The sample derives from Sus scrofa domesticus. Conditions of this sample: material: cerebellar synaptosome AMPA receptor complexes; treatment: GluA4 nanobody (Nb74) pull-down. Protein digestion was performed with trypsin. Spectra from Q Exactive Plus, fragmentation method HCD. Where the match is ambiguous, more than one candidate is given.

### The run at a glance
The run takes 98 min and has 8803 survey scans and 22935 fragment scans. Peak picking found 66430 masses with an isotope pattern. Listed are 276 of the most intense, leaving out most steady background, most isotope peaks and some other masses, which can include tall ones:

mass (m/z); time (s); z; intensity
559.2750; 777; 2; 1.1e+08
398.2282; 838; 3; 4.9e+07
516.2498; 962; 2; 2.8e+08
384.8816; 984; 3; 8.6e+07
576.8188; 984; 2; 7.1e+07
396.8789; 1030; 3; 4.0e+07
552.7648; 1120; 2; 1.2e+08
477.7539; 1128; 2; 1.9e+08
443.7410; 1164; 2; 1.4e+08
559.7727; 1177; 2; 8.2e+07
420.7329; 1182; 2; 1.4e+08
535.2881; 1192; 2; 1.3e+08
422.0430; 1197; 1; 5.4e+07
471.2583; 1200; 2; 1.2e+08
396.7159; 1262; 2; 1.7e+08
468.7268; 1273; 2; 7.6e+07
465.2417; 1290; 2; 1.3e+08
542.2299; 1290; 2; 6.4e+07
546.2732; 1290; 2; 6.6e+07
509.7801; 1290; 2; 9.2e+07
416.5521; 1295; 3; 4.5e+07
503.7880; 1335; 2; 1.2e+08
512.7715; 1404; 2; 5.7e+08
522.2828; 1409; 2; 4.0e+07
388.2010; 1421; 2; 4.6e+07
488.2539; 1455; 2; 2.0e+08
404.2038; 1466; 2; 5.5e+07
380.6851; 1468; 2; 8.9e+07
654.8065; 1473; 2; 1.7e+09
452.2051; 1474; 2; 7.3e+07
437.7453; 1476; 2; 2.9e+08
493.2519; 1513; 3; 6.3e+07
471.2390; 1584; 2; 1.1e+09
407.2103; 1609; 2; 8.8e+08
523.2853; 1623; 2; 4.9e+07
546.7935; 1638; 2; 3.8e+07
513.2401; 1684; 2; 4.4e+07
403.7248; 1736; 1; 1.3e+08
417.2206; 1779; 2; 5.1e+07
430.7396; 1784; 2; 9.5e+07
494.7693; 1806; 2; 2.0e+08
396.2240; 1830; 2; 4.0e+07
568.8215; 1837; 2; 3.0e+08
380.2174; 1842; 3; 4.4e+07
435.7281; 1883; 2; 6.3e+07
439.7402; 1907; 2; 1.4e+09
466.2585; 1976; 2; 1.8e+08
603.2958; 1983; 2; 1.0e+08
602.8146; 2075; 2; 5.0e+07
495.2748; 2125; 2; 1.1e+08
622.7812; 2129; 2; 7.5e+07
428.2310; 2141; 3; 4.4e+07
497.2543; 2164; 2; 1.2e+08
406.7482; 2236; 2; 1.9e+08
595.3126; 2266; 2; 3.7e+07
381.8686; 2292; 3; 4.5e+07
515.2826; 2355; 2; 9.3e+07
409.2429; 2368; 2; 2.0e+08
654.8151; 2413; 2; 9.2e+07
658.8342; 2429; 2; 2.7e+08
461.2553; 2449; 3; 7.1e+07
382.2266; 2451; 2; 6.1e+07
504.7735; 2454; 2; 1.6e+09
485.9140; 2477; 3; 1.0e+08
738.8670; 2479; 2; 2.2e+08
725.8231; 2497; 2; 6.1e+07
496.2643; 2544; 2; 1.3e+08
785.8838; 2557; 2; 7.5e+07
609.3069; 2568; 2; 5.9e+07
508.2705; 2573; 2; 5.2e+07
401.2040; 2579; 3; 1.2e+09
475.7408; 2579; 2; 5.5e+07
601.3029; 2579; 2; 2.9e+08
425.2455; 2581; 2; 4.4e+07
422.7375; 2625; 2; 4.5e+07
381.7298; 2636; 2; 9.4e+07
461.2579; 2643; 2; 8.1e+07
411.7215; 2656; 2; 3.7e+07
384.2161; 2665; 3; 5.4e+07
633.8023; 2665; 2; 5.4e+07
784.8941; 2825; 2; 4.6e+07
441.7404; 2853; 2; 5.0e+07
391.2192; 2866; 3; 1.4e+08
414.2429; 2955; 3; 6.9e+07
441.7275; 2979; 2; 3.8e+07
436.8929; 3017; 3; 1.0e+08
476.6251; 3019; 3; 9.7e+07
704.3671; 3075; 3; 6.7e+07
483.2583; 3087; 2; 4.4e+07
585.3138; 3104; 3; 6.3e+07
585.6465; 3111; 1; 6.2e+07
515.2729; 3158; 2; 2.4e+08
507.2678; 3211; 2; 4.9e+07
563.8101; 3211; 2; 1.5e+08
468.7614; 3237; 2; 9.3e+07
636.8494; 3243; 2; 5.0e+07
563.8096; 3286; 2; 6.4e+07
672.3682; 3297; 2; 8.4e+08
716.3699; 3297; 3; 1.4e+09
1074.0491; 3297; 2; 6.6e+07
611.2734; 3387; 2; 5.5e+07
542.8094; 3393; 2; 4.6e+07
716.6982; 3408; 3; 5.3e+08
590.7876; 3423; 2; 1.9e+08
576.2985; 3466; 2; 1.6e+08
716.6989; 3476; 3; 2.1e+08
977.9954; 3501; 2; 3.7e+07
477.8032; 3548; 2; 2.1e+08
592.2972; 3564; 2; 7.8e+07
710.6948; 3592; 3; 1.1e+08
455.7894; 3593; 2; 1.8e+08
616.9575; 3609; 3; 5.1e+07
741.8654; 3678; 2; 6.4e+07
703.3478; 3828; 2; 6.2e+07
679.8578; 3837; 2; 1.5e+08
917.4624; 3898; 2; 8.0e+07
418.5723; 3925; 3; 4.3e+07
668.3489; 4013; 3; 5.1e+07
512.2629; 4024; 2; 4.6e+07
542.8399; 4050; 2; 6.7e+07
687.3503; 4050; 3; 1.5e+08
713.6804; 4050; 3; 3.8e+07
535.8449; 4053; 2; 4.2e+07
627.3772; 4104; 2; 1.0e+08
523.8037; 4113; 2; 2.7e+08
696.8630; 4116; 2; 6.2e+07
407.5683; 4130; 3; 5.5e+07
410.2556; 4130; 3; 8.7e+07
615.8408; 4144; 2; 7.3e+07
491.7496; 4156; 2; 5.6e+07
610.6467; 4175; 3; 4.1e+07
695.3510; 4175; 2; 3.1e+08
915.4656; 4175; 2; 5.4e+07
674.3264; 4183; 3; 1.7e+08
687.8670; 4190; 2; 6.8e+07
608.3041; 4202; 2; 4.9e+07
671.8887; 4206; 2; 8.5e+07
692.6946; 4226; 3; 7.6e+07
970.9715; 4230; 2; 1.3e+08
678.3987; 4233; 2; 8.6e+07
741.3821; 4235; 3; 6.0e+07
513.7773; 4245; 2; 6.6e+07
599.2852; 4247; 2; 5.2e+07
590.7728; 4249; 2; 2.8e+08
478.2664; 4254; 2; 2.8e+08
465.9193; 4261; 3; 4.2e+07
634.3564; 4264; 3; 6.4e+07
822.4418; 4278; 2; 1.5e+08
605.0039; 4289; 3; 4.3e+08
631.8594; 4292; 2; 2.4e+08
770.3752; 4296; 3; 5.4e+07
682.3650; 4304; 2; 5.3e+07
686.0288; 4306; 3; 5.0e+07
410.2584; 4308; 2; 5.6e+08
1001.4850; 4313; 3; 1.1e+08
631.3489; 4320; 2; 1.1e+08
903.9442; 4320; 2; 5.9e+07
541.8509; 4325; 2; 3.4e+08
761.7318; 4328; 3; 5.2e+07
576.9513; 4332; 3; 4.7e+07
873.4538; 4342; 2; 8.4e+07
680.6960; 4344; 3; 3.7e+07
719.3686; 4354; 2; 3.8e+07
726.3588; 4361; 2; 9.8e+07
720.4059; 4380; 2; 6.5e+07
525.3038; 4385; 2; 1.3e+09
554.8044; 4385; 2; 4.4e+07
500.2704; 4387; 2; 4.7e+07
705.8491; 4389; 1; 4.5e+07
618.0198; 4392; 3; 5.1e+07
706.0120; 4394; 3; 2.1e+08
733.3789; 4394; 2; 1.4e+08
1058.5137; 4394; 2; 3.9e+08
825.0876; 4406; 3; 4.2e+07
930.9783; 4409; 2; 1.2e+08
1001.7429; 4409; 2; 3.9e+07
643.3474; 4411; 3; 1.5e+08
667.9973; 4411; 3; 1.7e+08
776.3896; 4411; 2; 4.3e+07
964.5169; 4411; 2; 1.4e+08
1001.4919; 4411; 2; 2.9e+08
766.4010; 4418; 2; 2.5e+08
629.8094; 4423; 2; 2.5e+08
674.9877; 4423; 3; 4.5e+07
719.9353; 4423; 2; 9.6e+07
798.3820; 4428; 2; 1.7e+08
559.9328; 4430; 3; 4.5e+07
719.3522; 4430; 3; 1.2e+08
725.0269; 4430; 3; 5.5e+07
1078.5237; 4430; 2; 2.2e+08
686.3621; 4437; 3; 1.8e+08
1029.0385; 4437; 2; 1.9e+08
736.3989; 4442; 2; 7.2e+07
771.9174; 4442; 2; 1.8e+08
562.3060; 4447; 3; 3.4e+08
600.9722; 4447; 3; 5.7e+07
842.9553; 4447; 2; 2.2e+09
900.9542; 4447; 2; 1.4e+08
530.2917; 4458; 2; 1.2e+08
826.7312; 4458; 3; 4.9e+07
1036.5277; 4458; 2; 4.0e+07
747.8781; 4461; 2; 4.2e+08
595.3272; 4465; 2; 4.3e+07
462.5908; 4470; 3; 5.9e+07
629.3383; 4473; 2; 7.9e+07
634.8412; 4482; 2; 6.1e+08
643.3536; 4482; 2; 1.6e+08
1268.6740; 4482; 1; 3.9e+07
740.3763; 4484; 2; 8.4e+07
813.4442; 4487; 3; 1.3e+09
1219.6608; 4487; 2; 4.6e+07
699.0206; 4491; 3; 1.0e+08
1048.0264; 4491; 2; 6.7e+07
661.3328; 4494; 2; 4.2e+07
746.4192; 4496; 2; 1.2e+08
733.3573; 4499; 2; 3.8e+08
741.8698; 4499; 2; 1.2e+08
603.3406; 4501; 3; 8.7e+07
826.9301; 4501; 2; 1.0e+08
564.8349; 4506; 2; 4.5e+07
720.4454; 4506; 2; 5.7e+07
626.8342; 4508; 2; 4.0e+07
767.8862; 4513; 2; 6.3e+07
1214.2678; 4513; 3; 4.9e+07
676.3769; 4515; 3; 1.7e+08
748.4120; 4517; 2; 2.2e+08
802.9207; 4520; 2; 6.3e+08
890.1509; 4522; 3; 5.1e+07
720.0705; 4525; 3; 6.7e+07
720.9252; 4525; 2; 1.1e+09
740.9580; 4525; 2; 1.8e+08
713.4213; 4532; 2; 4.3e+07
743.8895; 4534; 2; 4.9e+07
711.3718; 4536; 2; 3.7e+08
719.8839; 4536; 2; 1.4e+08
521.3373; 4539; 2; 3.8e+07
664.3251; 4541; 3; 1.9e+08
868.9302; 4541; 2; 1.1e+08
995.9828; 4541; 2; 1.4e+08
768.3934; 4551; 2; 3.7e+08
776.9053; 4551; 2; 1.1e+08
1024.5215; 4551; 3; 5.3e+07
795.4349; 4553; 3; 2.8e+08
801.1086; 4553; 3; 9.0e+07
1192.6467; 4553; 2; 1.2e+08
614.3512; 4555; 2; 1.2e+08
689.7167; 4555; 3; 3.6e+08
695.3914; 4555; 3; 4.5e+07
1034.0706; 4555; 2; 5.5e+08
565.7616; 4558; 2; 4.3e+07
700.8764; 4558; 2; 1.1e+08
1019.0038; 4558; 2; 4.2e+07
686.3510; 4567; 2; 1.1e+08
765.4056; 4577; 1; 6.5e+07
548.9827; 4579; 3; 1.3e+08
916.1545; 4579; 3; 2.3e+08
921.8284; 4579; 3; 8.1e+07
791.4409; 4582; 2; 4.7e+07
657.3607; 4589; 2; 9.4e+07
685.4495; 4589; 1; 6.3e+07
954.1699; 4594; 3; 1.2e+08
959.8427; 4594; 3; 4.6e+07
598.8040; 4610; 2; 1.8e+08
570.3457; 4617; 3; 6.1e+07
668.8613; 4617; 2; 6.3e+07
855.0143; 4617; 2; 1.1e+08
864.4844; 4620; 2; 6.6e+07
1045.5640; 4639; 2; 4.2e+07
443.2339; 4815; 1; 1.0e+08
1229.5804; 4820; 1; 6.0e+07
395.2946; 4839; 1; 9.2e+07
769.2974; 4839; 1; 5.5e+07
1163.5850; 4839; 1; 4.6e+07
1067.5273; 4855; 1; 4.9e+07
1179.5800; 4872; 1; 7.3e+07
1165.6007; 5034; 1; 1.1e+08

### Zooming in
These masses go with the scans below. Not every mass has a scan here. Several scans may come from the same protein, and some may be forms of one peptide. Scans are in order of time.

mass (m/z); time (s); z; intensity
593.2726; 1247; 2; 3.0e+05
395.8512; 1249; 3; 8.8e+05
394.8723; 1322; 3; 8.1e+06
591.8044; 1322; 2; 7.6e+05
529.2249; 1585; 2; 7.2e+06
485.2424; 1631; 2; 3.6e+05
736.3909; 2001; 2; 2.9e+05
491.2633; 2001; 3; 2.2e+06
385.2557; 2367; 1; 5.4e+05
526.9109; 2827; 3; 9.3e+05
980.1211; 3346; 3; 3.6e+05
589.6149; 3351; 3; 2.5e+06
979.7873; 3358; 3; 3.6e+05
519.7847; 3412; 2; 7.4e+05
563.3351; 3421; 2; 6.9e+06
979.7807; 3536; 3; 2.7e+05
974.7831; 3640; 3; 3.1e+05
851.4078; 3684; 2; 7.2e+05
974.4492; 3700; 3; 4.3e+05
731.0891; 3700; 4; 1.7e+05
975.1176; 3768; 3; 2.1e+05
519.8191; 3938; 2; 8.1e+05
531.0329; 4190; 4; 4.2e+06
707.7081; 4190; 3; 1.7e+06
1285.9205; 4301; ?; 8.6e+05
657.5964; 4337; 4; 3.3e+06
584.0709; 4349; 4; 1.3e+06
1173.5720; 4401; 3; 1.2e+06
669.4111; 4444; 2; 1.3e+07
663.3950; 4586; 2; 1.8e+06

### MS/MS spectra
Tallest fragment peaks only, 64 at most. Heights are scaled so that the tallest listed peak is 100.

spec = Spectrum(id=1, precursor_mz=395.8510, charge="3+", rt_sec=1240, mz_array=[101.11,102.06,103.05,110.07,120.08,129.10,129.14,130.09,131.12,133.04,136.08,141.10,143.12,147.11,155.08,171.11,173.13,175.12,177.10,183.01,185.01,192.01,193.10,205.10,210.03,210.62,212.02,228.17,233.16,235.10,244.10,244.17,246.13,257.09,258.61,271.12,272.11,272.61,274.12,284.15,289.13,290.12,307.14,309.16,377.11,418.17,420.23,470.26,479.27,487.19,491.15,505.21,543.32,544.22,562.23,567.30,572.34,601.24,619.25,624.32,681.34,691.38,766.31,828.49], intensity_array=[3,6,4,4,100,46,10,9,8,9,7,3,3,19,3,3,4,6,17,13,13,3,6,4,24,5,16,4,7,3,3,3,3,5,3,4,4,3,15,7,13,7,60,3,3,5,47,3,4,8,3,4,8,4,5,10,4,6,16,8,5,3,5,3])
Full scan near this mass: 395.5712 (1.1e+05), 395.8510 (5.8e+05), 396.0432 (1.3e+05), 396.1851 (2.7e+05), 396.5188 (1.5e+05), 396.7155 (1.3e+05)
Ions assigned: 147.11 y1 +K, 307.14 y2 +C[Carbamidomethyl], 420.23 y3 +I, 210.62 y3^2+, 567.30 y4 +F, 284.15 y4^2+, 624.32 y5 +G, 681.34 y6 +G, 289.13 b2 +KC[Carbamidomethyl], 418.17 b3 +E, 505.21 b4 +S, 562.23 b5 +G, 619.25 b6 +G, 766.31 b7 +F, 129.10 y1-H2O, 130.09 y1-NH3, 290.12 y2-NH3, 271.12 b2-H2O, 272.11 b2-NH3, 487.19 b4-H2O, 244.10 b4-H2O^2+, 544.22 b5-H2O, 272.61 b5-H2O^2+, 601.24 b6-H2O, 101.11 a1, 177.10 int(GF-CO), 205.10 int(GF), 246.13 int(IC[Carbamidomethyl]-CO), 274.12 int(IC[Carbamidomethyl]), 377.11 int(C[Carbamidomethyl]ES), 102.06 immonium E, 120.08 immonium F, 133.04 immonium C(cam)
Best match: KC[Carbamidomethyl]ESGGFIC[Carbamidomethyl]K [0.99]

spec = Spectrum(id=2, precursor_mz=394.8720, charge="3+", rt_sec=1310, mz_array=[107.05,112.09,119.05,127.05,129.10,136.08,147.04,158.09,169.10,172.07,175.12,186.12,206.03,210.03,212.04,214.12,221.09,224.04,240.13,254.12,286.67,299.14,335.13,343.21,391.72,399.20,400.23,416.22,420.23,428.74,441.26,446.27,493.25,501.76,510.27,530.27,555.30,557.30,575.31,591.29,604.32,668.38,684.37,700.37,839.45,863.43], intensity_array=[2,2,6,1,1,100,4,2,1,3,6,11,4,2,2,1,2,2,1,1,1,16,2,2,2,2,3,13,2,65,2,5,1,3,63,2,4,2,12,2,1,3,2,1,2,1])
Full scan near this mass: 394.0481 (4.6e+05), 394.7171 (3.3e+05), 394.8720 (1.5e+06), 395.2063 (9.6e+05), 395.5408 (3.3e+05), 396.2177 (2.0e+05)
Ions assigned: 175.12 y1 +R, 416.22 y4 +PSG, 286.67 y5^2+ +R, 343.21 y6^2+ +I, 400.23 y7^2+ +N, 428.74 y8^2+ +G, 510.27 y9^2+ +Y, 158.09 y1-NH3, 399.20 y4-NH3, 555.30 y5-NH3, 668.38 y6-NH3, 391.72 y7-NH3^2+, 839.45 y8-NH3, 420.23 y8-NH3^2+, 501.76 y9-NH3^2+, 299.14 a2, 172.07 int(GN), 221.09 int(YG), 335.13 int(YGN), 441.26 int(GNIR), 112.09 immonium R-NH3, 136.08 immonium Y
Best match: YYGNIRPSGR [0.99]

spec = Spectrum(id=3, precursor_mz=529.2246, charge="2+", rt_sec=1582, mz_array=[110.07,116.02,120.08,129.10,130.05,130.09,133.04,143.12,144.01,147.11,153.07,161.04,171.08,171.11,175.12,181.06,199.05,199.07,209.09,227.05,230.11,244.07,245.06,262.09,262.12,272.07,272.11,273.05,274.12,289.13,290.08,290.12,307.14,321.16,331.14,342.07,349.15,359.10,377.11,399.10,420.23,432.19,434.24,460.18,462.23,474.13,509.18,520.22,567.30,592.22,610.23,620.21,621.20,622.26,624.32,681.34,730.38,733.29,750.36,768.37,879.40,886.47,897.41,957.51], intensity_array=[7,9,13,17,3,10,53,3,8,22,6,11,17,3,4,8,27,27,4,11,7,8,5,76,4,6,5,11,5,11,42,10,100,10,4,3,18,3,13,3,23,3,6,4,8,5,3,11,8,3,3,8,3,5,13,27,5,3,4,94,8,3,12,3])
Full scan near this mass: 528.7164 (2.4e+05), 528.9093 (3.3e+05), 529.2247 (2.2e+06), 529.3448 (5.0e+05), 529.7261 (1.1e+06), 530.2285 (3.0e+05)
Compared with scan 1, this peptide measures about 128.10 Da lighter. Recurring here: that scan's y1, y2, y3, y4, y5 and y6. Moved by the same mass: that scan's b3 to 290.08 (b2 here), b4 to 377.11 (b3 here).
Ions assigned: 147.11 y1 +K, 307.14 y2 +C[Carbamidomethyl], 420.23 y3 +I, 567.30 y4 +F, 624.32 y5 +G, 681.34 y6 +G, 768.37 y7 +S, 897.41 y8 +E, 290.08 b2 +C[Carbamidomethyl]E, 377.11 b3 +S, 129.10 y1-H2O, 130.09 y1-NH3, 289.13 y2-H2O, 290.12 y2-NH3, 750.36 y7-H2O, 879.40 y8-H2O, 272.07 b2-H2O, 359.10 b3-H2O, 620.21 b6-H2O, 733.29 b7-H2O, 133.04 a1, 262.09 a2, 520.22 parent-H2O^2+, 262.12 int(GGF), 274.12 int(IC[Carbamidomethyl]), 349.15 int(SGGF), 120.08 immonium F
Best match: C[Carbamidomethyl]ESGGFIC[Carbamidomethyl]K [0.99]

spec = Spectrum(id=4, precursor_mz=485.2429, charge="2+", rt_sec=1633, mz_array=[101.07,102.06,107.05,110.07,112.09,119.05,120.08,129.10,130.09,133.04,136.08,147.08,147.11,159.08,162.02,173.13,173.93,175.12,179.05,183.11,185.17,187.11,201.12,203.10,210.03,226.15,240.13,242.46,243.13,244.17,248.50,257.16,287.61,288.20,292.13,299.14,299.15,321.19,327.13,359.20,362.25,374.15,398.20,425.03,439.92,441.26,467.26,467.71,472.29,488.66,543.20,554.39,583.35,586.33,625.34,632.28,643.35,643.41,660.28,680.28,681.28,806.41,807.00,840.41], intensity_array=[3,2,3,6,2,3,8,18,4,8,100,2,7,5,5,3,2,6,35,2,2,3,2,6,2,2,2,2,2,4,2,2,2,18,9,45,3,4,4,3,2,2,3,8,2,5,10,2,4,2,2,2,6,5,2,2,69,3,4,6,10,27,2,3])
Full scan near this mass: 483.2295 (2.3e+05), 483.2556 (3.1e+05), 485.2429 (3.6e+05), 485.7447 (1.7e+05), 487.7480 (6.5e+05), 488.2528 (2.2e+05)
Ions assigned: 203.10 y2 +PS, 359.20 y3 +R, 472.29 y4 +I, 586.33 y5 +N, 643.35 y6 +G, 806.41 y7 +Y, 327.13 b2 +YY, 625.34 y6-H2O, 299.14 a2, 441.26 int(GNIR), 112.09 immonium R-NH3, 136.08 immonium Y
Best match: YYGNIRPS [0.99]

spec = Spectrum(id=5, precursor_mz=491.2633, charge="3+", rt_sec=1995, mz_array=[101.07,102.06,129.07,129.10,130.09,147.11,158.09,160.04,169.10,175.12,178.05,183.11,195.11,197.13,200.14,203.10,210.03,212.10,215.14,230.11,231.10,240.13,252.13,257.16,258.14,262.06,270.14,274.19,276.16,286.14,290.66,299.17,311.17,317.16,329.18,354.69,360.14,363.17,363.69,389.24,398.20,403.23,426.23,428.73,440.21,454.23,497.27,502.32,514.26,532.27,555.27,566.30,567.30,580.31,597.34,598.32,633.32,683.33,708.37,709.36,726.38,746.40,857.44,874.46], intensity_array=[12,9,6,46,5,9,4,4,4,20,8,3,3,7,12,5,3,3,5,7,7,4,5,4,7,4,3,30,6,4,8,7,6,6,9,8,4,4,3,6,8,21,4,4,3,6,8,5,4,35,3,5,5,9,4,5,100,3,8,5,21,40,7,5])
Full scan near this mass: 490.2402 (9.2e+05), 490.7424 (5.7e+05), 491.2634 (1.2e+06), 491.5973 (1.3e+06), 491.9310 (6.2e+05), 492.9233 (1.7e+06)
Ions assigned: 175.12 y1 +R, 274.19 y2 +V, 403.23 y3 +E, 532.27 y4 +E, 633.32 y5 +T, 317.16 y5^2+, 746.40 y6 +I, 874.46 y7 +Q, 200.14 b2 +AK, 329.18 b3 +E, 426.23 b4 +P, 497.27 b5 +A, 598.32 b6 +T, 726.38 b7 +Q, 363.69 b7^2+, 158.09 y1-NH3, 257.16 y2-NH3, 514.26 y4-H2O, 857.44 y7-NH3, 428.73 y7-H2O^2+, 183.11 b2-NH3, 311.17 b3-H2O, 240.13 b5-H2O^2+, 580.31 b6-H2O, 290.66 b6-H2O^2+, 708.37 b7-H2O, 709.36 b7-NH3, 354.69 b7-H2O^2+, 169.10 int(PA), 197.13 int(IT-H2O), 203.10 int(TE-CO), 212.10 int(TQ-H2O), 215.14 int(IT), 230.11 int(TQ), 231.10 int(TE), 252.13 int(PAT-H2O), 258.14 int(KE), 270.14 int(PAT), 360.14 int(TEE), 398.20 int(PATQ), 101.07 immonium Q, 102.06 immonium E
Best match: AKEPATQITEEVR [0.99]

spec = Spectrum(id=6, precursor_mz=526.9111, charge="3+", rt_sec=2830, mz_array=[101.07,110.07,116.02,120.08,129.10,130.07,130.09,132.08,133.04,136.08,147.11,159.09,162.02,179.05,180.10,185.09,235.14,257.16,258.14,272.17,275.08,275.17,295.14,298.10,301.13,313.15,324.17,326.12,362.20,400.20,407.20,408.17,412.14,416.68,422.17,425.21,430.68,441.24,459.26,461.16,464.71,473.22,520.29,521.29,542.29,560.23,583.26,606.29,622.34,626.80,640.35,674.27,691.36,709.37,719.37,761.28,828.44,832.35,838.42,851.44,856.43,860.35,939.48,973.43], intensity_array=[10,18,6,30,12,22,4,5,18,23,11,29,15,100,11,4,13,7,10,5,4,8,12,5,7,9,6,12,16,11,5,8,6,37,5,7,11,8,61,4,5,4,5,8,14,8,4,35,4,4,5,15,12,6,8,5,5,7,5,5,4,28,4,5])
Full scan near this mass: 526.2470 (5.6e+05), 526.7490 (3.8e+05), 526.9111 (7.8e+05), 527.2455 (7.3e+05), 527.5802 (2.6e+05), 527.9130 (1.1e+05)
Ions assigned: 147.11 y1 +K, 275.17 y2 +Q, 362.20 y3 +S, 459.26 y4 +P, 606.29 y5 +M[Oxidation], 719.37 y6 +L, 400.20 b3 +VYH, 560.23 b4 +C[Carbamidomethyl], 674.27 b5 +N, 860.35 b6 +W, 430.68 b6^2+, 973.43 b7 +L, 129.10 y1-H2O, 130.09 y1-NH3, 257.16 y2-H2O, 258.14 y2-NH3, 441.24 y4-H2O, 542.29 y5-CH4SO, 422.17 b6-NH3^2+, 235.14 a2, 832.35 a6, 185.09 int(PS), 275.08 int(C[Carbamidomethyl]N), 295.14 int(PSQ-H2O), 298.10 int(HC[Carbamidomethyl]), 301.13 int(YH), 313.15 int(PSQ), 412.14 int(HC[Carbamidomethyl]N), 461.16 int(YHC[Carbamidomethyl]), 101.07 immonium Q, 110.07 immonium H, 133.04 immonium C(cam), 136.08 immonium Y, 159.09 immonium W
Best match: VYHC[Carbamidomethyl]NWLM[Oxidation]PSQK [0.99]

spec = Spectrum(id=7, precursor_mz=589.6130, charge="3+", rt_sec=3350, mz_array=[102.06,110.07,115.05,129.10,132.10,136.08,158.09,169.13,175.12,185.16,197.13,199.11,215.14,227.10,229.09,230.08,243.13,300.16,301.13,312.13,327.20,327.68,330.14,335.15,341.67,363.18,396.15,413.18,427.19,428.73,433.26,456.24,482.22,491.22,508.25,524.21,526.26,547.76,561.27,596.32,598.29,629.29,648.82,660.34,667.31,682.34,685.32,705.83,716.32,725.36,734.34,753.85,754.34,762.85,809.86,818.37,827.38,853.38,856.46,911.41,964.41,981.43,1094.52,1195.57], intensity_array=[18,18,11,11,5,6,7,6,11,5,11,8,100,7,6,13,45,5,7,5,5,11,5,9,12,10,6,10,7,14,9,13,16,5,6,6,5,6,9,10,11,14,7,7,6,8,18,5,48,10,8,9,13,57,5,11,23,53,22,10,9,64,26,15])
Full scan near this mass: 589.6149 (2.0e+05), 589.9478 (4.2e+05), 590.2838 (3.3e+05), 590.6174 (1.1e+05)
Ions assigned: 175.12 y1 +R, 335.15 y2 +C[Carbamidomethyl], 482.22 y3 +F, 629.29 y4 +F, 716.32 y5 +S, 853.38 y6 +H, 427.19 y6^2+, 981.43 y7 +Q, 491.22 y7^2+, 1094.52 y8 +I, 547.76 y8^2+, 1195.57 y9 +T, 598.29 y9^2+, 648.82 y10^2+ +T, 705.83 y11^2+ +N, 734.34 y12^2+ +G, 762.85 y13^2+ +G, 827.38 y14^2+ +E, 243.13 b2 +LE, 300.16 b3 +G, 526.26 b10^2+, 158.09 y1-NH3, 964.41 y7-NH3, 753.85 y13-H2O^2+, 754.34 y13-NH3^2+, 818.37 y14-H2O^2+, 561.27 b11-NH3^2+, 215.14 a2, 115.05 int(GG), 229.09 int(GGN), 330.14 int(GGNT), 102.06 immonium E, 110.07 immonium H
Best match: LEGGNTTIQHSFFC[Carbamidomethyl]R [0.99]

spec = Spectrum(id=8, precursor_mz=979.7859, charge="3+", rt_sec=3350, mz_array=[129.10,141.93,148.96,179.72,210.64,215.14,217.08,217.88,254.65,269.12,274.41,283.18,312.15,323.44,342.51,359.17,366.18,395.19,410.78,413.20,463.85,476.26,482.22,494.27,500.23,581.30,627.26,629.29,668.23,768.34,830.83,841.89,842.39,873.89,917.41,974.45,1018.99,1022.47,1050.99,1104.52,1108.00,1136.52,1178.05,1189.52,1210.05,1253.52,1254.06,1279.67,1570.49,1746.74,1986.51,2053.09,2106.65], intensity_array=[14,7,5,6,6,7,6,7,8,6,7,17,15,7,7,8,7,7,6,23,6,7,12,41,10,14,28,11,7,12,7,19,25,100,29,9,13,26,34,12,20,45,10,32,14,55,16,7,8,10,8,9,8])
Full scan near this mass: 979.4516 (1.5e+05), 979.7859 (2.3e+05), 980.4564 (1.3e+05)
Ions assigned: 1253.52 y15, 627.26 y15^2+, 768.34 y18^2+ +PGK, 873.89 y21^2+ +PGG, 917.41 y22^2+ +S, 1022.47 y24^2+ +PL, 1050.99 y25^2+ +G, 1108.00 y26^2+ +N, 1136.52 y27^2+ +G, 1210.05 y28^2+ +F, 217.08 b2 +ES, 1189.52 y15-CH4SO, 841.89 y21-CH4SO^2+, 1018.99 y25-CH4SO^2+, 1104.52 y27-CH4SO^2+, 1178.05 y28-CH4SO^2+, 312.15 b3-H2O, 413.20 b4-H2O, 500.23 b5-H2O, 215.14 int(LT), 269.12 int(NGP), 283.18 int(PGK), 366.18 int(PGGPG), 494.27 int(PGGPGK), 842.39 y21-CH4SO^2+ isotope
Best match: ESLTSFGNGPLSPGGPGKPGGGGGGSGSSSM[Oxidation]SR picked at isotope +1 [0.65]; ESLTSFGNGPLSPGGPGKP[Oxidation]GGGGGGSGSSSMSR picked at isotope +1 [0.25]
The site of the modification is ambiguous.

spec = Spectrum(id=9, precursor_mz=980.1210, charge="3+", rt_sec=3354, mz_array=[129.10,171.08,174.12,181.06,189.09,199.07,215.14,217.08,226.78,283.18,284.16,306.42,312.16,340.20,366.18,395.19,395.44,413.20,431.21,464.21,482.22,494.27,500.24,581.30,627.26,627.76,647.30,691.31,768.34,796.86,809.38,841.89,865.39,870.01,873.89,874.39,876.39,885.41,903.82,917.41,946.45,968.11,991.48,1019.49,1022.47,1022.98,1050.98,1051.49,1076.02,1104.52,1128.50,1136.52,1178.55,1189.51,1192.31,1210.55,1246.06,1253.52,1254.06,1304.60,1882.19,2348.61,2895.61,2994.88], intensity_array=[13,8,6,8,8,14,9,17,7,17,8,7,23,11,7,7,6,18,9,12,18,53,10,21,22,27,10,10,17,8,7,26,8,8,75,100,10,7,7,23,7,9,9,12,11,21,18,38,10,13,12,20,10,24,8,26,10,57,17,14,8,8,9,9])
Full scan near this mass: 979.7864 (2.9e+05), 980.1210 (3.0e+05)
Ions assigned: 1253.52 y15, 627.26 y15^2+, 691.31 y16^2+ +K, 768.34 y18^2+ +PG, 796.86 y19^2+ +G, 873.89 y21^2+ +PG, 917.41 y22^2+ +S, 1022.47 y24^2+ +PL, 1050.98 y25^2+ +G, 1210.55 y28^2+ +FGN[Deamidated], 1254.06 y29^2+ +S, 1304.60 y30^2+ +T, 217.08 b2 +ES, 431.21 b4 +LT, 1104.52 b11, 1189.51 y15-CH4SO, 841.89 y21-CH4SO^2+, 865.39 y21-NH3^2+, 885.41 y22-CH4SO^2+, 1128.50 y27-NH3^2+, 1178.55 y28-CH4SO^2+, 199.07 b2-H2O, 312.16 b3-H2O, 413.20 b4-H2O, 500.24 b5-H2O, 647.30 b6-H2O, 189.09 a2, 215.14 int(LT), 283.18 int(PGK), 340.20 int(GPGK), 366.18 int(PGGPG), 494.27 int(PGGPGK), 627.76 y15^2+ isotope, 874.39 y21^2+ isotope, 1022.98 y24^2+ isotope, 1051.49 y25^2+ isotope
Best match: ESLTSFGN[Deamidated]GPLSPGGPGKPGGGGGGSGSSSM[Oxidation]SR picked at isotope +1 [0.75]; ESLTSFGNGPLSPGGPGKPGGGGGGSGSSSM[Oxidation]SR picked at isotope +2 [0.10]; other [0.15]
The 1 Da shift has two readings: isotope or deamidation.

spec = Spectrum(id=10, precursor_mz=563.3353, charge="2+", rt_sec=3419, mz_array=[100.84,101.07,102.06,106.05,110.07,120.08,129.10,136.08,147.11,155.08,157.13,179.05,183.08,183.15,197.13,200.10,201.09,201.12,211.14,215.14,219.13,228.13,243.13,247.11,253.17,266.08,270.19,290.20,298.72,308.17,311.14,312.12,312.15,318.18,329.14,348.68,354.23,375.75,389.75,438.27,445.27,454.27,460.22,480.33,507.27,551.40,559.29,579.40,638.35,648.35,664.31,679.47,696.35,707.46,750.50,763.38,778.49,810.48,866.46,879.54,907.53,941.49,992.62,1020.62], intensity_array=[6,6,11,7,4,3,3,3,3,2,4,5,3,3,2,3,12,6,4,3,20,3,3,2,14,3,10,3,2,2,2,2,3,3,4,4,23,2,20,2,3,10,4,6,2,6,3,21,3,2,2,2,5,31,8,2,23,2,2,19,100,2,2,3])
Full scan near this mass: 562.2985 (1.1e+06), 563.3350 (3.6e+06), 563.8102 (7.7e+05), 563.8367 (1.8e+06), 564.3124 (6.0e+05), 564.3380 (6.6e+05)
Ions assigned: 106.05 y1 +S, 219.13 y2 +L, 270.19 b2 +LR, 480.33 b4 +PL, 579.40 b5 +V, 290.20 b5^2+, 707.46 b6 +Q, 354.23 b6^2+, 778.49 b7 +A, 389.75 b7^2+, 907.53 b8 +E, 454.27 b8^2+, 1020.62 b9 +L, 201.12 y2-H2O, 253.17 b2-NH3, 445.27 b8-H2O^2+, 551.40 a5, 679.47 a6, 750.50 a7, 879.54 a8, 992.62 a9, 183.08 int(AE-H2O), 183.15 int(PL-CO), 200.10 int(QA), 201.09 int(AE), 211.14 int(PL), 215.14 int(EL-CO), 228.13 int(VQ), 243.13 int(EL), 311.14 int(QAE-H2O), 329.14 int(QAE), 438.27 int(PLVQ), 638.35 int(PLVQAE), 101.07 immonium Q, 102.06 immonium E
Best match: LRPLVQAELS [0.99]

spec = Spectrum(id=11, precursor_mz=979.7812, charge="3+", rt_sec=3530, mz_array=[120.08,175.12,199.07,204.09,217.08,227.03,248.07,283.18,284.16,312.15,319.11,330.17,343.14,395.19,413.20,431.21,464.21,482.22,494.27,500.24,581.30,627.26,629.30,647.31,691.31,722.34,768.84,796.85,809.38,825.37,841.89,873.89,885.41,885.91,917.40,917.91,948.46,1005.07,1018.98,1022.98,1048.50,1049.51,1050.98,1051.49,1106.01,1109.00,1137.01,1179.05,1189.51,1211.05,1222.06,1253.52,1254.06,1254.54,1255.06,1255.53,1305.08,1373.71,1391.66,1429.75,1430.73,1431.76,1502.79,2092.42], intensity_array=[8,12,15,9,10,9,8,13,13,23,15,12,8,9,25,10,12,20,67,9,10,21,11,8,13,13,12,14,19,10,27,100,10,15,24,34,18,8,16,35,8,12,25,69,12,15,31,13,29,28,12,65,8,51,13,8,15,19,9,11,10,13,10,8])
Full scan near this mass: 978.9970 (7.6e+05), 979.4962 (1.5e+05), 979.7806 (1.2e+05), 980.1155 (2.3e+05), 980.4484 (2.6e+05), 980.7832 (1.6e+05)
Ions assigned: 175.12 y1 +R, 1253.52 y15, 627.26 y15^2+, 691.31 y16^2+ +K, 796.85 y19^2+ +GPG, 825.37 y20^2+ +G, 873.89 y21^2+ +P, 917.40 y22^2+ +S, 1050.98 y25^2+ +GPL, 1137.01 y27^2+ +GN[Deamidated], 1254.06 y29^2+ +SF, 217.08 b2 +ES, 330.17 b3 +L, 431.21 b4 +T, 722.34 b7 +SFG, 948.46 b21^2+, 1106.01 b26^2+, 1189.51 y15-CH4SO, 841.89 y21-CH4SO^2+, 885.41 y22-CH4SO^2+, 1018.98 y25-CH4SO^2+, 1222.06 y29-CH4SO^2+, 199.07 b2-H2O, 312.15 b3-H2O, 413.20 b4-H2O, 500.24 b5-H2O, 647.31 b6-H2O, 283.18 int(PGK), 494.27 int(PGGPGK), 120.08 immonium F, 885.91 y22-CH4SO^2+ isotope
Best match: ESLTSFGN[Deamidated]GPLSPGGPGKPGGGGGGSGSSSM[Oxidation]SR [0.60]; ESLTSFGN[Deamidated]GPLSPGGPGKP[Oxidation]GGGGGGSGSSSMSR [0.10]; other [0.30]
The site of the modification is ambiguous.

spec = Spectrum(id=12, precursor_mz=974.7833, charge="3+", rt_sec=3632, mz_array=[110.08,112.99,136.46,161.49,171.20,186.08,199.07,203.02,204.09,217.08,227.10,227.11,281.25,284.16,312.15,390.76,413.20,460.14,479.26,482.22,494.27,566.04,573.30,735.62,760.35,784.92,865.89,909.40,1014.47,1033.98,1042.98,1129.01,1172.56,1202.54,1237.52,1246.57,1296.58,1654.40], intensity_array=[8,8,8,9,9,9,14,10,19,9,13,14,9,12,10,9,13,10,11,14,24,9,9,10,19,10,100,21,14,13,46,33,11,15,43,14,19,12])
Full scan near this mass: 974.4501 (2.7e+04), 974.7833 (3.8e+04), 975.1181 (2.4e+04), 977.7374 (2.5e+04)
Ions assigned: 1237.52 y15, 760.35 y18^2+ +PGK, 865.89 y21^2+ +PGG, 909.40 y22^2+ +S, 1014.47 y24^2+ +PL, 1042.98 y25^2+ +G, 1129.01 y27^2+ +GN[Deamidated], 1202.54 y28^2+ +F, 1296.58 y30^2+ +TS, 217.08 b2 +ES, 1033.98 b24^2+, 199.07 b2-H2O, 312.15 b3-H2O, 413.20 b4-H2O, 494.27 int(PGGPGK)
Best match: ESLTSFGN[Deamidated]GPLSPGGPGKPGGGGGGSGSSSMSR picked at isotope +1 [0.90]

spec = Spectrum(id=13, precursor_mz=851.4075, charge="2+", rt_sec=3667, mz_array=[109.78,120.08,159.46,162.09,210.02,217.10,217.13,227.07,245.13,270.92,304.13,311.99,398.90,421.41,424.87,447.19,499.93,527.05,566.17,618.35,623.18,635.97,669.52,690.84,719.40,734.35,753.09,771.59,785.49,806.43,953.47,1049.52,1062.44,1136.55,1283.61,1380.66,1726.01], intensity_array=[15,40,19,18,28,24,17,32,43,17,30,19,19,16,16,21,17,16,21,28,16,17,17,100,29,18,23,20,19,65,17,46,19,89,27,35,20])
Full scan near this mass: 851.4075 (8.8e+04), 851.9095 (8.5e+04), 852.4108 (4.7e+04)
Ions assigned: 618.35 y5, 719.40 y6 +T, 806.43 y7 +S, 1049.52 y9 +DQ, 1136.55 y10 +S, 1283.61 y11 +F, 1380.66 y12 +P, 690.84 y12^2+, 734.35 y13^2+ +S, 217.10 b2-H2O, 304.13 b3-H2O, 217.13 int(PF-CO), 245.13 int(PF), 447.19 int(PFSD), 120.08 immonium F
Best match: FSSPFSDQSTTLQTR [0.99]

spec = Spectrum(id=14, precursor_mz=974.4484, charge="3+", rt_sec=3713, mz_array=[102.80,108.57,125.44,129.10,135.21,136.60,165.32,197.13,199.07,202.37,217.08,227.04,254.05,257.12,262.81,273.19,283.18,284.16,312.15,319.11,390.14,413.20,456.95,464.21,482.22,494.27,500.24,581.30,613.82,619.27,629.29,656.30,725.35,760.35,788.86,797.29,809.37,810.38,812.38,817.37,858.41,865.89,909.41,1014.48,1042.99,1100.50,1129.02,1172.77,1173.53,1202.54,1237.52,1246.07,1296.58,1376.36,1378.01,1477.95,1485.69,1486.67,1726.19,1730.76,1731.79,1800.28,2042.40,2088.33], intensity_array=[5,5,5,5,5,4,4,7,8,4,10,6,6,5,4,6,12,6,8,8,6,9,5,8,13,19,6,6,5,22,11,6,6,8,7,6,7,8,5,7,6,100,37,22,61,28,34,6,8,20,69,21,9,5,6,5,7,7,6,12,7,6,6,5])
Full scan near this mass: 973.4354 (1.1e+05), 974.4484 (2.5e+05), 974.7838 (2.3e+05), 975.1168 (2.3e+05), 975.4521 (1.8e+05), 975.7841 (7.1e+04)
Ions assigned: 1237.52 y15, 619.27 y15^2+, 760.35 y18^2+ +PGK, 788.86 y19^2+ +G, 817.37 y20^2+ +G, 865.89 y21^2+ +P, 909.41 y22^2+ +S, 1014.48 y24^2+ +PL, 1042.99 y25^2+ +G, 1100.50 y26^2+ +N[Deamidated], 1129.02 y27^2+ +G, 1202.54 y28^2+ +F, 1246.07 y29^2+ +S, 1296.58 y30^2+ +T, 217.08 b2 +ES, 199.07 b2-H2O, 312.15 b3-H2O, 413.20 b4-H2O, 500.24 b5-H2O, 1173.53 b12-H2O, 283.18 int(PGK), 494.27 int(PGGPGK)
Best match: ESLTSFGN[Deamidated]GPLSPGGPGKPGGGGGGSGSSSMSR [0.90]

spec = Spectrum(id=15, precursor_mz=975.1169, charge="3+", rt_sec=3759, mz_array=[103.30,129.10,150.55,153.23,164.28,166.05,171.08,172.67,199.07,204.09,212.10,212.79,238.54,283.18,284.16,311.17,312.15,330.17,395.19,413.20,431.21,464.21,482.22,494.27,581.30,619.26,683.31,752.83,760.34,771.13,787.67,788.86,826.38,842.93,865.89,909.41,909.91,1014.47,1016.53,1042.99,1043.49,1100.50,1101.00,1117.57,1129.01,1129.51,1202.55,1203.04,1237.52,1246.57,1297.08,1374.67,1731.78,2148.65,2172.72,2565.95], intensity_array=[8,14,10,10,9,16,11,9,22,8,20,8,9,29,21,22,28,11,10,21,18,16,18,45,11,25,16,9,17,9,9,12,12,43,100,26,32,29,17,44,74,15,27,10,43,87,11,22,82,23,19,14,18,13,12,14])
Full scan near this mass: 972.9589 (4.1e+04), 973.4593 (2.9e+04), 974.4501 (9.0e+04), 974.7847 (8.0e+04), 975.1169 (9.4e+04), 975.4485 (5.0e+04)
Ions assigned: 1237.52 y15, 619.26 y15^2+, 683.31 y16^2+ +K, 760.34 y18^2+ +PG, 788.86 y19^2+ +G, 865.89 y21^2+ +PG, 909.41 y22^2+ +S, 1014.47 y24^2+ +PL, 1042.99 y25^2+ +G, 1100.50 y26^2+ +N[Deamidated], 1129.01 y27^2+ +G, 1202.55 y28^2+ +F, 330.17 b3 +ESL, 431.21 b4 +T, 842.93 b18^2+, 199.07 b2-H2O, 312.15 b3-H2O, 413.20 b4-H2O, 212.10 int(PGG), 283.18 int(PGK), 494.27 int(PGGPGK), 909.91 y22^2+ isotope, 1043.49 y25^2+ isotope, 1101.00 y26^2+ isotope, 1129.51 y27^2+ isotope, 1203.04 y28^2+ isotope
Best match: ESLTSFGN[Deamidated]GPLSPGGPGKPGGGGGGSGSSSMSR picked at isotope +2 [0.90]

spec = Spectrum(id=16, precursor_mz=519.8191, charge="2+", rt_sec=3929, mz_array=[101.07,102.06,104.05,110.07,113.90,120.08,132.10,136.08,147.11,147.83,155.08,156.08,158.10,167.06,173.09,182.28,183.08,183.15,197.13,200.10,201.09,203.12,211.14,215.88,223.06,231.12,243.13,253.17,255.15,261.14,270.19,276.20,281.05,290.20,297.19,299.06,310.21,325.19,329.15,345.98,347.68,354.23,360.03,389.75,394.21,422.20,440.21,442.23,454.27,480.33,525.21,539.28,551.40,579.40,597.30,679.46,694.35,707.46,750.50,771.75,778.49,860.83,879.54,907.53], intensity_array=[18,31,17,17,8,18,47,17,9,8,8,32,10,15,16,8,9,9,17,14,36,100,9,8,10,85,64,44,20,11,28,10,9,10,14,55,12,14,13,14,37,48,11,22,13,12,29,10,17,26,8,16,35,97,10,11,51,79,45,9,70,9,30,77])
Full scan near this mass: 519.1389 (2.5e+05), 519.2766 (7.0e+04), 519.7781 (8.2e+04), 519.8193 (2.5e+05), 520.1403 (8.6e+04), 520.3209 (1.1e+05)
Against scan 10, the neutral mass is about 87.03 Da lighter. Shared peaks include that scan's b5, b5^2+, b6, b6^2+, b7, b7^2+, b8 and b8^2+. Shifted by that mass: that scan's y2 to 132.10 (y1 here).
Ions assigned: 132.10 y1 +L, 261.14 y2 +E, 270.19 b2 +LR, 480.33 b4 +PL, 579.40 b5 +V, 290.20 b5^2+, 707.46 b6 +Q, 354.23 b6^2+, 778.49 b7 +A, 389.75 b7^2+, 907.53 b8 +E, 454.27 b8^2+, 243.13 y2-H2O, 442.23 y4-H2O, 253.17 b2-NH3, 551.40 a5, 679.46 a6, 750.50 a7, 879.54 a8, 310.21 int(PLV), 329.15 int(QAE), 101.07 immonium Q, 102.06 immonium E
Best match: LRPLVQAEL [0.99]

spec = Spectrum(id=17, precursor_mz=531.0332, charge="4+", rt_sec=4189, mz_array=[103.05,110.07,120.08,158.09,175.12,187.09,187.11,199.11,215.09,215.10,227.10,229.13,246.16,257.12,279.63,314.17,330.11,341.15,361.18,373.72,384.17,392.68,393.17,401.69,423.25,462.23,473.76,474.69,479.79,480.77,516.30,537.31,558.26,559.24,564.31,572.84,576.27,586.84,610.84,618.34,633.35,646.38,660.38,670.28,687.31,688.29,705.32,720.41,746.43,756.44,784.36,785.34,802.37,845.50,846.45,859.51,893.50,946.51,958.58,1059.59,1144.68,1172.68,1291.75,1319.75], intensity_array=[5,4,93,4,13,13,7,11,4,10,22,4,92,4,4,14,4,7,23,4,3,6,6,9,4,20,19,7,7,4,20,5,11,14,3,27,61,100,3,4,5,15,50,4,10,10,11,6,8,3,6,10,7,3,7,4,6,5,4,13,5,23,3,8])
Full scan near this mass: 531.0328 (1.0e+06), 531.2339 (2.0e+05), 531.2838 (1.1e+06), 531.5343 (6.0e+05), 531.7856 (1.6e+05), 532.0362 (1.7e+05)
Ions assigned: 175.12 y1 +R, 246.16 y2 +A, 361.18 y3 +D, 462.23 y4 +T, 576.27 y5 +N, 705.32 y6 +E, 802.37 y7 +P, 401.69 y7^2+, 215.10 b2 +VD, 314.17 b3 +V, 564.31 b5 +LH, 720.41 b6 +R, 946.51 b8 +PE, 473.76 b8^2+, 1059.59 b9 +L, 1172.68 b10 +L, 586.84 b10^2+, 1319.75 b11 +F, 660.38 b11^2+, 158.09 y1-NH3, 229.13 y2-NH3, 558.26 y5-H2O, 559.24 y5-NH3, 279.63 y5-H2O^2+, 687.31 y6-H2O, 688.29 y6-NH3, 784.36 y7-H2O, 785.34 y7-NH3, 392.68 y7-H2O^2+, 393.17 y7-NH3^2+, 187.11 a2, 1144.68 a10, 1291.75 a11, 199.11 int(PE-CO), 227.10 int(PE), 341.15 int(PEN), 110.07 immonium H, 120.08 immonium F
Best match: VDVLHRPELLFPENTDAR [0.99]

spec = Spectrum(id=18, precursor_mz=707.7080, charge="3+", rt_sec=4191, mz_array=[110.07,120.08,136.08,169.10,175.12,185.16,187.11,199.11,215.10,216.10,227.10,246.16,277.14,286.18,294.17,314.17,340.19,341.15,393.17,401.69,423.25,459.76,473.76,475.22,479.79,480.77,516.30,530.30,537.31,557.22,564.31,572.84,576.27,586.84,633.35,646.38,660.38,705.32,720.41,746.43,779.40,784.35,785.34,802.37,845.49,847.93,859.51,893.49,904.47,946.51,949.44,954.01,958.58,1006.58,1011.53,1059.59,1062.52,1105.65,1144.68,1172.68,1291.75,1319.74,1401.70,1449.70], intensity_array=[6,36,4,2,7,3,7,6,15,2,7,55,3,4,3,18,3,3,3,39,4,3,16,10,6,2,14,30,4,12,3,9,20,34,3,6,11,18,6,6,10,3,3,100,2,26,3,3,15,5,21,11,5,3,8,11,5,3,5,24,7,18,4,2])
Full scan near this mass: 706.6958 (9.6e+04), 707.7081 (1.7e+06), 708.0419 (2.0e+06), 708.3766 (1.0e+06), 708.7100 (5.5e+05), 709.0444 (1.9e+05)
The same neutral mass as scan 17, at another charge and at about the same time. Shared peaks include scan 17's b11, b11^2+, y1, y2, y5, y6, y7 and y7^2+.
Ions assigned: 175.12 y1 +R, 246.16 y2 +A, 576.27 y5 +NTD, 705.32 y6 +E, 802.37 y7 +P, 401.69 y7^2+, 949.44 y8 +F, 475.22 y8^2+, 1062.52 y9 +L, 1401.70 y12 +PEL, 779.40 y13^2+ +R, 847.93 y14^2+ +H, 904.47 y15^2+ +L, 954.01 y16^2+ +V, 1011.53 y17^2+ +D, 215.10 b2 +VD, 314.17 b3 +V, 564.31 b5 +LH, 720.41 b6 +R, 946.51 b8 +PE, 473.76 b8^2+, 1059.59 b9 +L, 530.30 b9^2+, 1172.68 b10 +L, 586.84 b10^2+, 1319.74 b11 +F, 660.38 b11^2+, 784.35 y7-H2O, 785.34 y7-NH3, 393.17 y7-NH3^2+, 187.11 a2, 286.18 a3, 1144.68 a10, 1291.75 a11, 199.11 int(PE-CO), 216.10 int(NT), 227.10 int(PE), 294.17 int(HR), 340.19 int(PEL), 341.15 int(PEN), 557.22 int(PENTD), 110.07 immonium H, 120.08 immonium F
Best match: VDVLHRPELLFPENTDAR [0.99]

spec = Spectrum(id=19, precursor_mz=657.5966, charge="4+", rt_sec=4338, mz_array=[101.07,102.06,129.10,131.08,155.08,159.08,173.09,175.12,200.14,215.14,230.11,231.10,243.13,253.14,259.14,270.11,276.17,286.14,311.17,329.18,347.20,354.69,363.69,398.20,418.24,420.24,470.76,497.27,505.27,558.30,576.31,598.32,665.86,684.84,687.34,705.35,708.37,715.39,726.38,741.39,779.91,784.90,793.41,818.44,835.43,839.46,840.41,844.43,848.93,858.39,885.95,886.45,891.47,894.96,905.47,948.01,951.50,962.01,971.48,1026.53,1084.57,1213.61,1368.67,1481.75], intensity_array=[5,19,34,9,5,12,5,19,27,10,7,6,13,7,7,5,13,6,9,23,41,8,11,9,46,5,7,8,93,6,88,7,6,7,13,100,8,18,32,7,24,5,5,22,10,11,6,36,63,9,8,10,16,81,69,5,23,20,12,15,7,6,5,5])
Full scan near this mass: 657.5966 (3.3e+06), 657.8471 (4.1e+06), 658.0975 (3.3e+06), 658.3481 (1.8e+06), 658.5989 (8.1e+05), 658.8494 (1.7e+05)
Against scan 5, the neutral mass is about 1155.59 Da heavier. The peaks in common include that scan's b2, b3, b5, b6, b7, b7^2+ and y1. Moved by the same mass, divided by the ion's charge: that scan's y5^2+ to 894.96 (y16^2+ here).
Ions assigned: 175.12 y1 +R, 276.17 y2 +T, 347.20 y3 +A, 418.24 y4 +A, 505.27 y5 +S, 253.14 y5^2+, 576.31 y6 +A, 705.35 y7 +E, 818.44 y8 +L, 665.86 y12^2+, 715.39 y13^2+ +V, 779.91 y14^2+ +E, 844.43 y15^2+ +E, 894.96 y16^2+ +T, 951.50 y17^2+ +I, 200.14 b2 +AK, 329.18 b3 +E, 497.27 b5 +PA, 598.32 b6 +T, 726.38 b7 +Q, 363.69 b7^2+, 839.46 b8 +I, 420.24 b8^2+, 470.76 b9^2+ +T, 784.90 b14^2+, 848.93 b15^2+ +Q, 905.47 b16^2+ +L, 962.01 b17^2+ +L, 1026.53 b18^2+ +E, 708.37 b19^3+ +A, 259.14 y2-NH3, 558.30 y6-H2O, 687.34 y7-H2O, 835.43 y15-H2O^2+, 885.95 y16-H2O^2+, 311.17 b3-H2O, 354.69 b7-H2O^2+, 840.41 b15-NH3^2+, 131.08 int(AS-CO), 155.08 int(AT-H2O), 159.08 int(AS), 173.09 int(AT), 215.14 int(IT), 230.11 int(TQ), 231.10 int(TE), 243.13 int(LE), 398.20 int(PATQ), 101.07 immonium Q, 102.06 immonium E, 886.45 y16-H2O^2+ isotope
Best match: AKEPATQITEEVRDQLLEASAATR [0.99]

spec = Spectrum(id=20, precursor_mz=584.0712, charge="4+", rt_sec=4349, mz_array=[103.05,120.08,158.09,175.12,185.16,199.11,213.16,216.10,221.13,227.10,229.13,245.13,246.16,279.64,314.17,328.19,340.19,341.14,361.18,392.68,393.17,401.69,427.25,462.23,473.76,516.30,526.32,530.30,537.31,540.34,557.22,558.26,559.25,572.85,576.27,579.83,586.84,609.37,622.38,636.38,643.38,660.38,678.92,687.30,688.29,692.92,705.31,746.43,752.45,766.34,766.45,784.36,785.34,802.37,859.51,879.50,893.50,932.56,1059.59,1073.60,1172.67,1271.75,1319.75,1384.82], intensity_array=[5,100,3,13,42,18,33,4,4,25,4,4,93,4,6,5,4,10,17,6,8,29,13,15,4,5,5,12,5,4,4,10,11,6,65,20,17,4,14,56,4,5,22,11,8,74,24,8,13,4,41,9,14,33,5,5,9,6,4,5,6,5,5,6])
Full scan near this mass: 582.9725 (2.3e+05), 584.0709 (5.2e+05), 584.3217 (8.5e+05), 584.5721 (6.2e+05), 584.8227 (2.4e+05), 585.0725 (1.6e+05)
Against scan 17, this peptide measures about 212.15 Da heavier. Shared peaks include scan 17's y1, y2, y3, y4, y5, y6, y7 and y7^2+. Shifted by that mass, divided by the ion's charge: that scan's b2 to 427.25 (b4 here), b3 to 526.32 (b5 here), b6 to 932.56 (b8 here), b8^2+ to 579.83 (b10^2+ here), b9 to 1271.75 (b11 here).
Ions assigned: 175.12 y1 +R, 246.16 y2 +A, 361.18 y3 +D, 462.23 y4 +T, 576.27 y5 +N, 705.31 y6 +E, 802.37 y7 +P, 401.69 y7^2+, 213.16 b2 +VL, 427.25 b4 +VD, 526.32 b5 +V, 932.56 b8 +LHR, 579.83 b10^2+ +PE, 1271.75 b11 +L, 636.38 b11^2+, 1384.82 b12 +L, 692.92 b12^2+, 766.45 b13^2+ +F, 879.50 b15^2+ +PE, 158.09 y1-NH3, 229.13 y2-NH3, 558.26 y5-H2O, 559.25 y5-NH3, 279.64 y5-H2O^2+, 687.30 y6-H2O, 688.29 y6-NH3, 784.36 y7-H2O, 785.34 y7-NH3, 392.68 y7-H2O^2+, 393.17 y7-NH3^2+, 185.16 a2, 199.11 int(PE-CO), 216.10 int(NT), 227.10 int(PE), 245.13 int(FP), 314.17 int(VDV), 328.19 int(LVD), 340.19 int(PEL), 341.14 int(PEN), 557.22 int(PENTD), 120.08 immonium F
Best match: VLVDVLHRPELLFPENTDAR [0.99]

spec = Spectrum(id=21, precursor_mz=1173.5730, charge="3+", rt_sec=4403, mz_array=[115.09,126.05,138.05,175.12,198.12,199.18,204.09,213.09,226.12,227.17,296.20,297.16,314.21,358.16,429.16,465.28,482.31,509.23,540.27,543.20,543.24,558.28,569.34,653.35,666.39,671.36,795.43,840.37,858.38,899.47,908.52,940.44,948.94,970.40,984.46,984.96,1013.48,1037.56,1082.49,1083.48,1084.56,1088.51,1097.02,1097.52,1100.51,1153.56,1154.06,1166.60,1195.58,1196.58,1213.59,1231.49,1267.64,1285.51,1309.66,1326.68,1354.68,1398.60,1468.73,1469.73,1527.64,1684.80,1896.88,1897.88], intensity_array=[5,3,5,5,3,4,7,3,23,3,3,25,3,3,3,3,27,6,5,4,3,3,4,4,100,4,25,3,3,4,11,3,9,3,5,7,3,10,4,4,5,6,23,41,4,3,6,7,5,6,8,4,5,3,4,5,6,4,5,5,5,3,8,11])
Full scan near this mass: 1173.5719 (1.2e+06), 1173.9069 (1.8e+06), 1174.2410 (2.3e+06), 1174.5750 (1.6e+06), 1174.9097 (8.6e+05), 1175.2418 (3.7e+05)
Ions assigned: 175.12 y1 +R, 482.31 y4 +PPL, 569.34 y5 +S, 666.39 y6 +P, 795.43 y7 +E, 908.52 y8 +L, 1037.56 y9 +E, 1166.60 y10 +E, 1267.64 y11 +T, 1354.68 y12 +S, 1468.73 y13 +N, 1684.80 y15 +SE, 1896.88 y17 +PD, 948.94 y17^2+, 984.46 y18^2+ +A, 1097.02 y20^2+ +PQ, 1153.56 y21^2+ +L, 227.17 b2 +LI, 314.21 b3 +S, 671.36 b6 +IDE, 899.47 b8 +LD, 1213.59 b11 +NAE, 1326.68 b12 +L, 465.28 y4-NH3, 940.44 y17-NH3^2+, 1088.51 y20-NH3^2+, 296.20 b3-H2O, 653.35 b6-H2O, 1195.58 b11-H2O, 1196.58 b11-NH3, 1309.66 b12-NH3, 199.18 a2, 198.12 int(PQ-CO), 213.09 int(PD), 226.12 int(PQ), 297.16 int(PQA), 358.16 int(IDE), 429.16 int(PDSE), 509.23 int(PQAPD), 543.20 int(PDSEN), 984.96 y18^2+ isotope, 1097.52 y20^2+ isotope, 1154.06 y21^2+ isotope, 1469.73 y13 isotope, 1897.88 y17 isotope
Best match: LISIDELDNAELPQAPDSENSTEELEPSPPLR [0.99]

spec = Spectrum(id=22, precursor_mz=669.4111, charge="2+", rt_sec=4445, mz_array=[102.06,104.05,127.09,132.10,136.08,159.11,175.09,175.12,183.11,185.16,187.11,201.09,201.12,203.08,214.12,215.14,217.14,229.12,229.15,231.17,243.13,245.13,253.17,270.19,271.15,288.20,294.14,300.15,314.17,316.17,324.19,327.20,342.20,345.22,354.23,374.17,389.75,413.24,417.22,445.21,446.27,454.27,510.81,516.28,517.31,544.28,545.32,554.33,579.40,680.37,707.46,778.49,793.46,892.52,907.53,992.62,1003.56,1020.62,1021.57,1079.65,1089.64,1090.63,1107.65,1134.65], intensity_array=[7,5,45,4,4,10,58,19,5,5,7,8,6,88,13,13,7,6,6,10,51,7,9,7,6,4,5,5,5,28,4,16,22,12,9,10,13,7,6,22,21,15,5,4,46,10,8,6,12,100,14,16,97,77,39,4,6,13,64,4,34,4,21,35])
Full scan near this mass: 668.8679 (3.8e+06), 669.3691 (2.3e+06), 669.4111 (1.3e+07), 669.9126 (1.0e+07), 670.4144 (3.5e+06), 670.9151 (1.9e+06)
Compared with scan 10, this peptide measures about 212.15 Da heavier. Recurring here: scan 10's b5, b6, b6^2+, b7, b7^2+, b8, b8^2+ and b9.
Ions assigned: 132.10 y1 +L, 231.17 y2 +V, 270.19 b2 +LR, 579.40 b5 +PLV, 707.46 b6 +Q, 354.23 b6^2+, 778.49 b7 +A, 389.75 b7^2+, 907.53 b8 +E, 454.27 b8^2+, 1020.62 b9 +L, 510.81 b9^2+, 1107.65 b10 +S, 554.33 b10^2+, 253.17 b2-NH3, 345.22 b6-H2O^2+, 1089.64 b10-H2O, 1090.63 b10-NH3, 545.32 b10-H2O^2+, 314.17 int(AEL), 102.06 immonium E
Best match: LRPLVQAELSVL [0.99]

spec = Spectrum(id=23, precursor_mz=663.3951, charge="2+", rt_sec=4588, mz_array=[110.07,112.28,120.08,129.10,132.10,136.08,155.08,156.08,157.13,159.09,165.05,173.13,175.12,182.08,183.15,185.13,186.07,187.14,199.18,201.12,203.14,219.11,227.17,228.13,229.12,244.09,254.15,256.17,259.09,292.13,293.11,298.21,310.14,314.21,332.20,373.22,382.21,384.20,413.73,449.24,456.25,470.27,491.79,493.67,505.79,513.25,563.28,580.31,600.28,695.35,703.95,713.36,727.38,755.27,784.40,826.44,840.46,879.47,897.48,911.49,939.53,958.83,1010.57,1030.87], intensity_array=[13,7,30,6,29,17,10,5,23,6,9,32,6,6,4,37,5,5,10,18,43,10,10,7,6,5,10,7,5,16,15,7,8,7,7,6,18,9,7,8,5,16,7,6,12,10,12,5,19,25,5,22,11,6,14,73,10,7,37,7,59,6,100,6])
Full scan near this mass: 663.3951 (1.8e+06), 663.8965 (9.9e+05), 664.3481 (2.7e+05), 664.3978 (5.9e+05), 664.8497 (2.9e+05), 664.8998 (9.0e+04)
Ions assigned: 132.10 y1 +L, 203.14 y2 +A, 384.20 b3 +VFH, 513.25 b4 +E, 600.28 b5 +S, 713.36 b6 +I, 826.44 b7 +L, 413.73 b7^2+, 939.53 b8 +L, 470.27 b8^2+, 1010.57 b9 +A, 505.79 b9^2+, 185.13 y2-H2O, 298.21 y3-H2O, 695.35 b6-H2O, 173.13 int(SI-CO), 199.18 int(IL-CO), 201.12 int(SI), 227.17 int(IL), 256.17 int(AIA), 314.21 int(SIL), 110.07 immonium H, 120.08 immonium F
Best match: VFHESILLAIAL [0.99]

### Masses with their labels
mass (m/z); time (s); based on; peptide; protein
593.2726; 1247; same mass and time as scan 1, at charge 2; KC[Carbamidomethyl]ESGGFIC[Carbamidomethyl]K; ITPR1
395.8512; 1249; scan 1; KC[Carbamidomethyl]ESGGFIC[Carbamidomethyl]K; ITPR1
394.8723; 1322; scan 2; YYGNIRPSGR; ITPR1
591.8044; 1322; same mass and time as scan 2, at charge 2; YYGNIRPSGR; ITPR1
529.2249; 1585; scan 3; C[Carbamidomethyl]ESGGFIC[Carbamidomethyl]K; ITPR1
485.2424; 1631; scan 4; YYGNIRPS; ITPR1
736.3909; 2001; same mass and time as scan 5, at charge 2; AKEPATQITEEVR; ITPR1
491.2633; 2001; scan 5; AKEPATQITEEVR; ITPR1
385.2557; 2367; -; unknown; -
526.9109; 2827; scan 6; VYHC[Carbamidomethyl]NWLM[Oxidation]PSQK; ITPR1
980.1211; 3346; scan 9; ESLTSFGN[Deamidated]GPLSPGGPGKPGGGGGGSGSSSM[Oxidation]SR picked at isotope +1 (uncertain); ITPR1
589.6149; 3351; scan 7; LEGGNTTIQHSFFC[Carbamidomethyl]R; ITPR1
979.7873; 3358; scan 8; ESLTSFGNGPLSPGGPGKPGGGGGGSGSSSM[Oxidation]SR picked at isotope +1 (site uncertain); ITPR1
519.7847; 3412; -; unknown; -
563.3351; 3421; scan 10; LRPLVQAELS; ITPR1
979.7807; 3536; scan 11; ESLTSFGN[Deamidated]GPLSPGGPGKPGGGGGGSGSSSM[Oxidation]SR (uncertain); ITPR1, if the peptide is right
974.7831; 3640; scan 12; ESLTSFGN[Deamidated]GPLSPGGPGKPGGGGGGSGSSSMSR picked at isotope +1; ITPR1
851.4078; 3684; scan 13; FSSPFSDQSTTLQTR; ITPR1
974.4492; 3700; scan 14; ESLTSFGN[Deamidated]GPLSPGGPGKPGGGGGGSGSSSMSR; ITPR1
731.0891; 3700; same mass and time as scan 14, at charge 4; ESLTSFGN[Deamidated]GPLSPGGPGKPGGGGGGSGSSSMSR; ITPR1
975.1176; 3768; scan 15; ESLTSFGN[Deamidated]GPLSPGGPGKPGGGGGGSGSSSMSR picked at isotope +2; ITPR1
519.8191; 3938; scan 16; LRPLVQAEL; ITPR1
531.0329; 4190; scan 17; VDVLHRPELLFPENTDAR; ITPR1
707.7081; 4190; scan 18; VDVLHRPELLFPENTDAR; ITPR1
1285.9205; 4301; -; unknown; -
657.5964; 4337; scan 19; AKEPATQITEEVRDQLLEASAATR; ITPR1
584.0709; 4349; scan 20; VLVDVLHRPELLFPENTDAR; ITPR1
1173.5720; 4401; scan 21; LISIDELDNAELPQAPDSENSTEELEPSPPLR; ITPR1
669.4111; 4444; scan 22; LRPLVQAELSVL; ITPR1
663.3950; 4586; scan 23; VFHESILLAIAL; ITPR1

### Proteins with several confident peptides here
- Scans 1, 2, 3, 4, 5, 6, 7, 8, 9, 10, 12, 13, 14, 15, 16, 17, 18, 19, 20, 21, 22 and 23: 17 peptides of Inositol 1,4,5-trisphosphate receptor (ITPR1, A0A8D0Q4R5). These scans cover residues 1497-1511, 1525-1536, 1621-1650, 1652-1661, 1699-1730, 1749-1758, 1760-1792, 1825-1851 and 1906-1929 of its 2755 residues. Scan 11 may belong here too.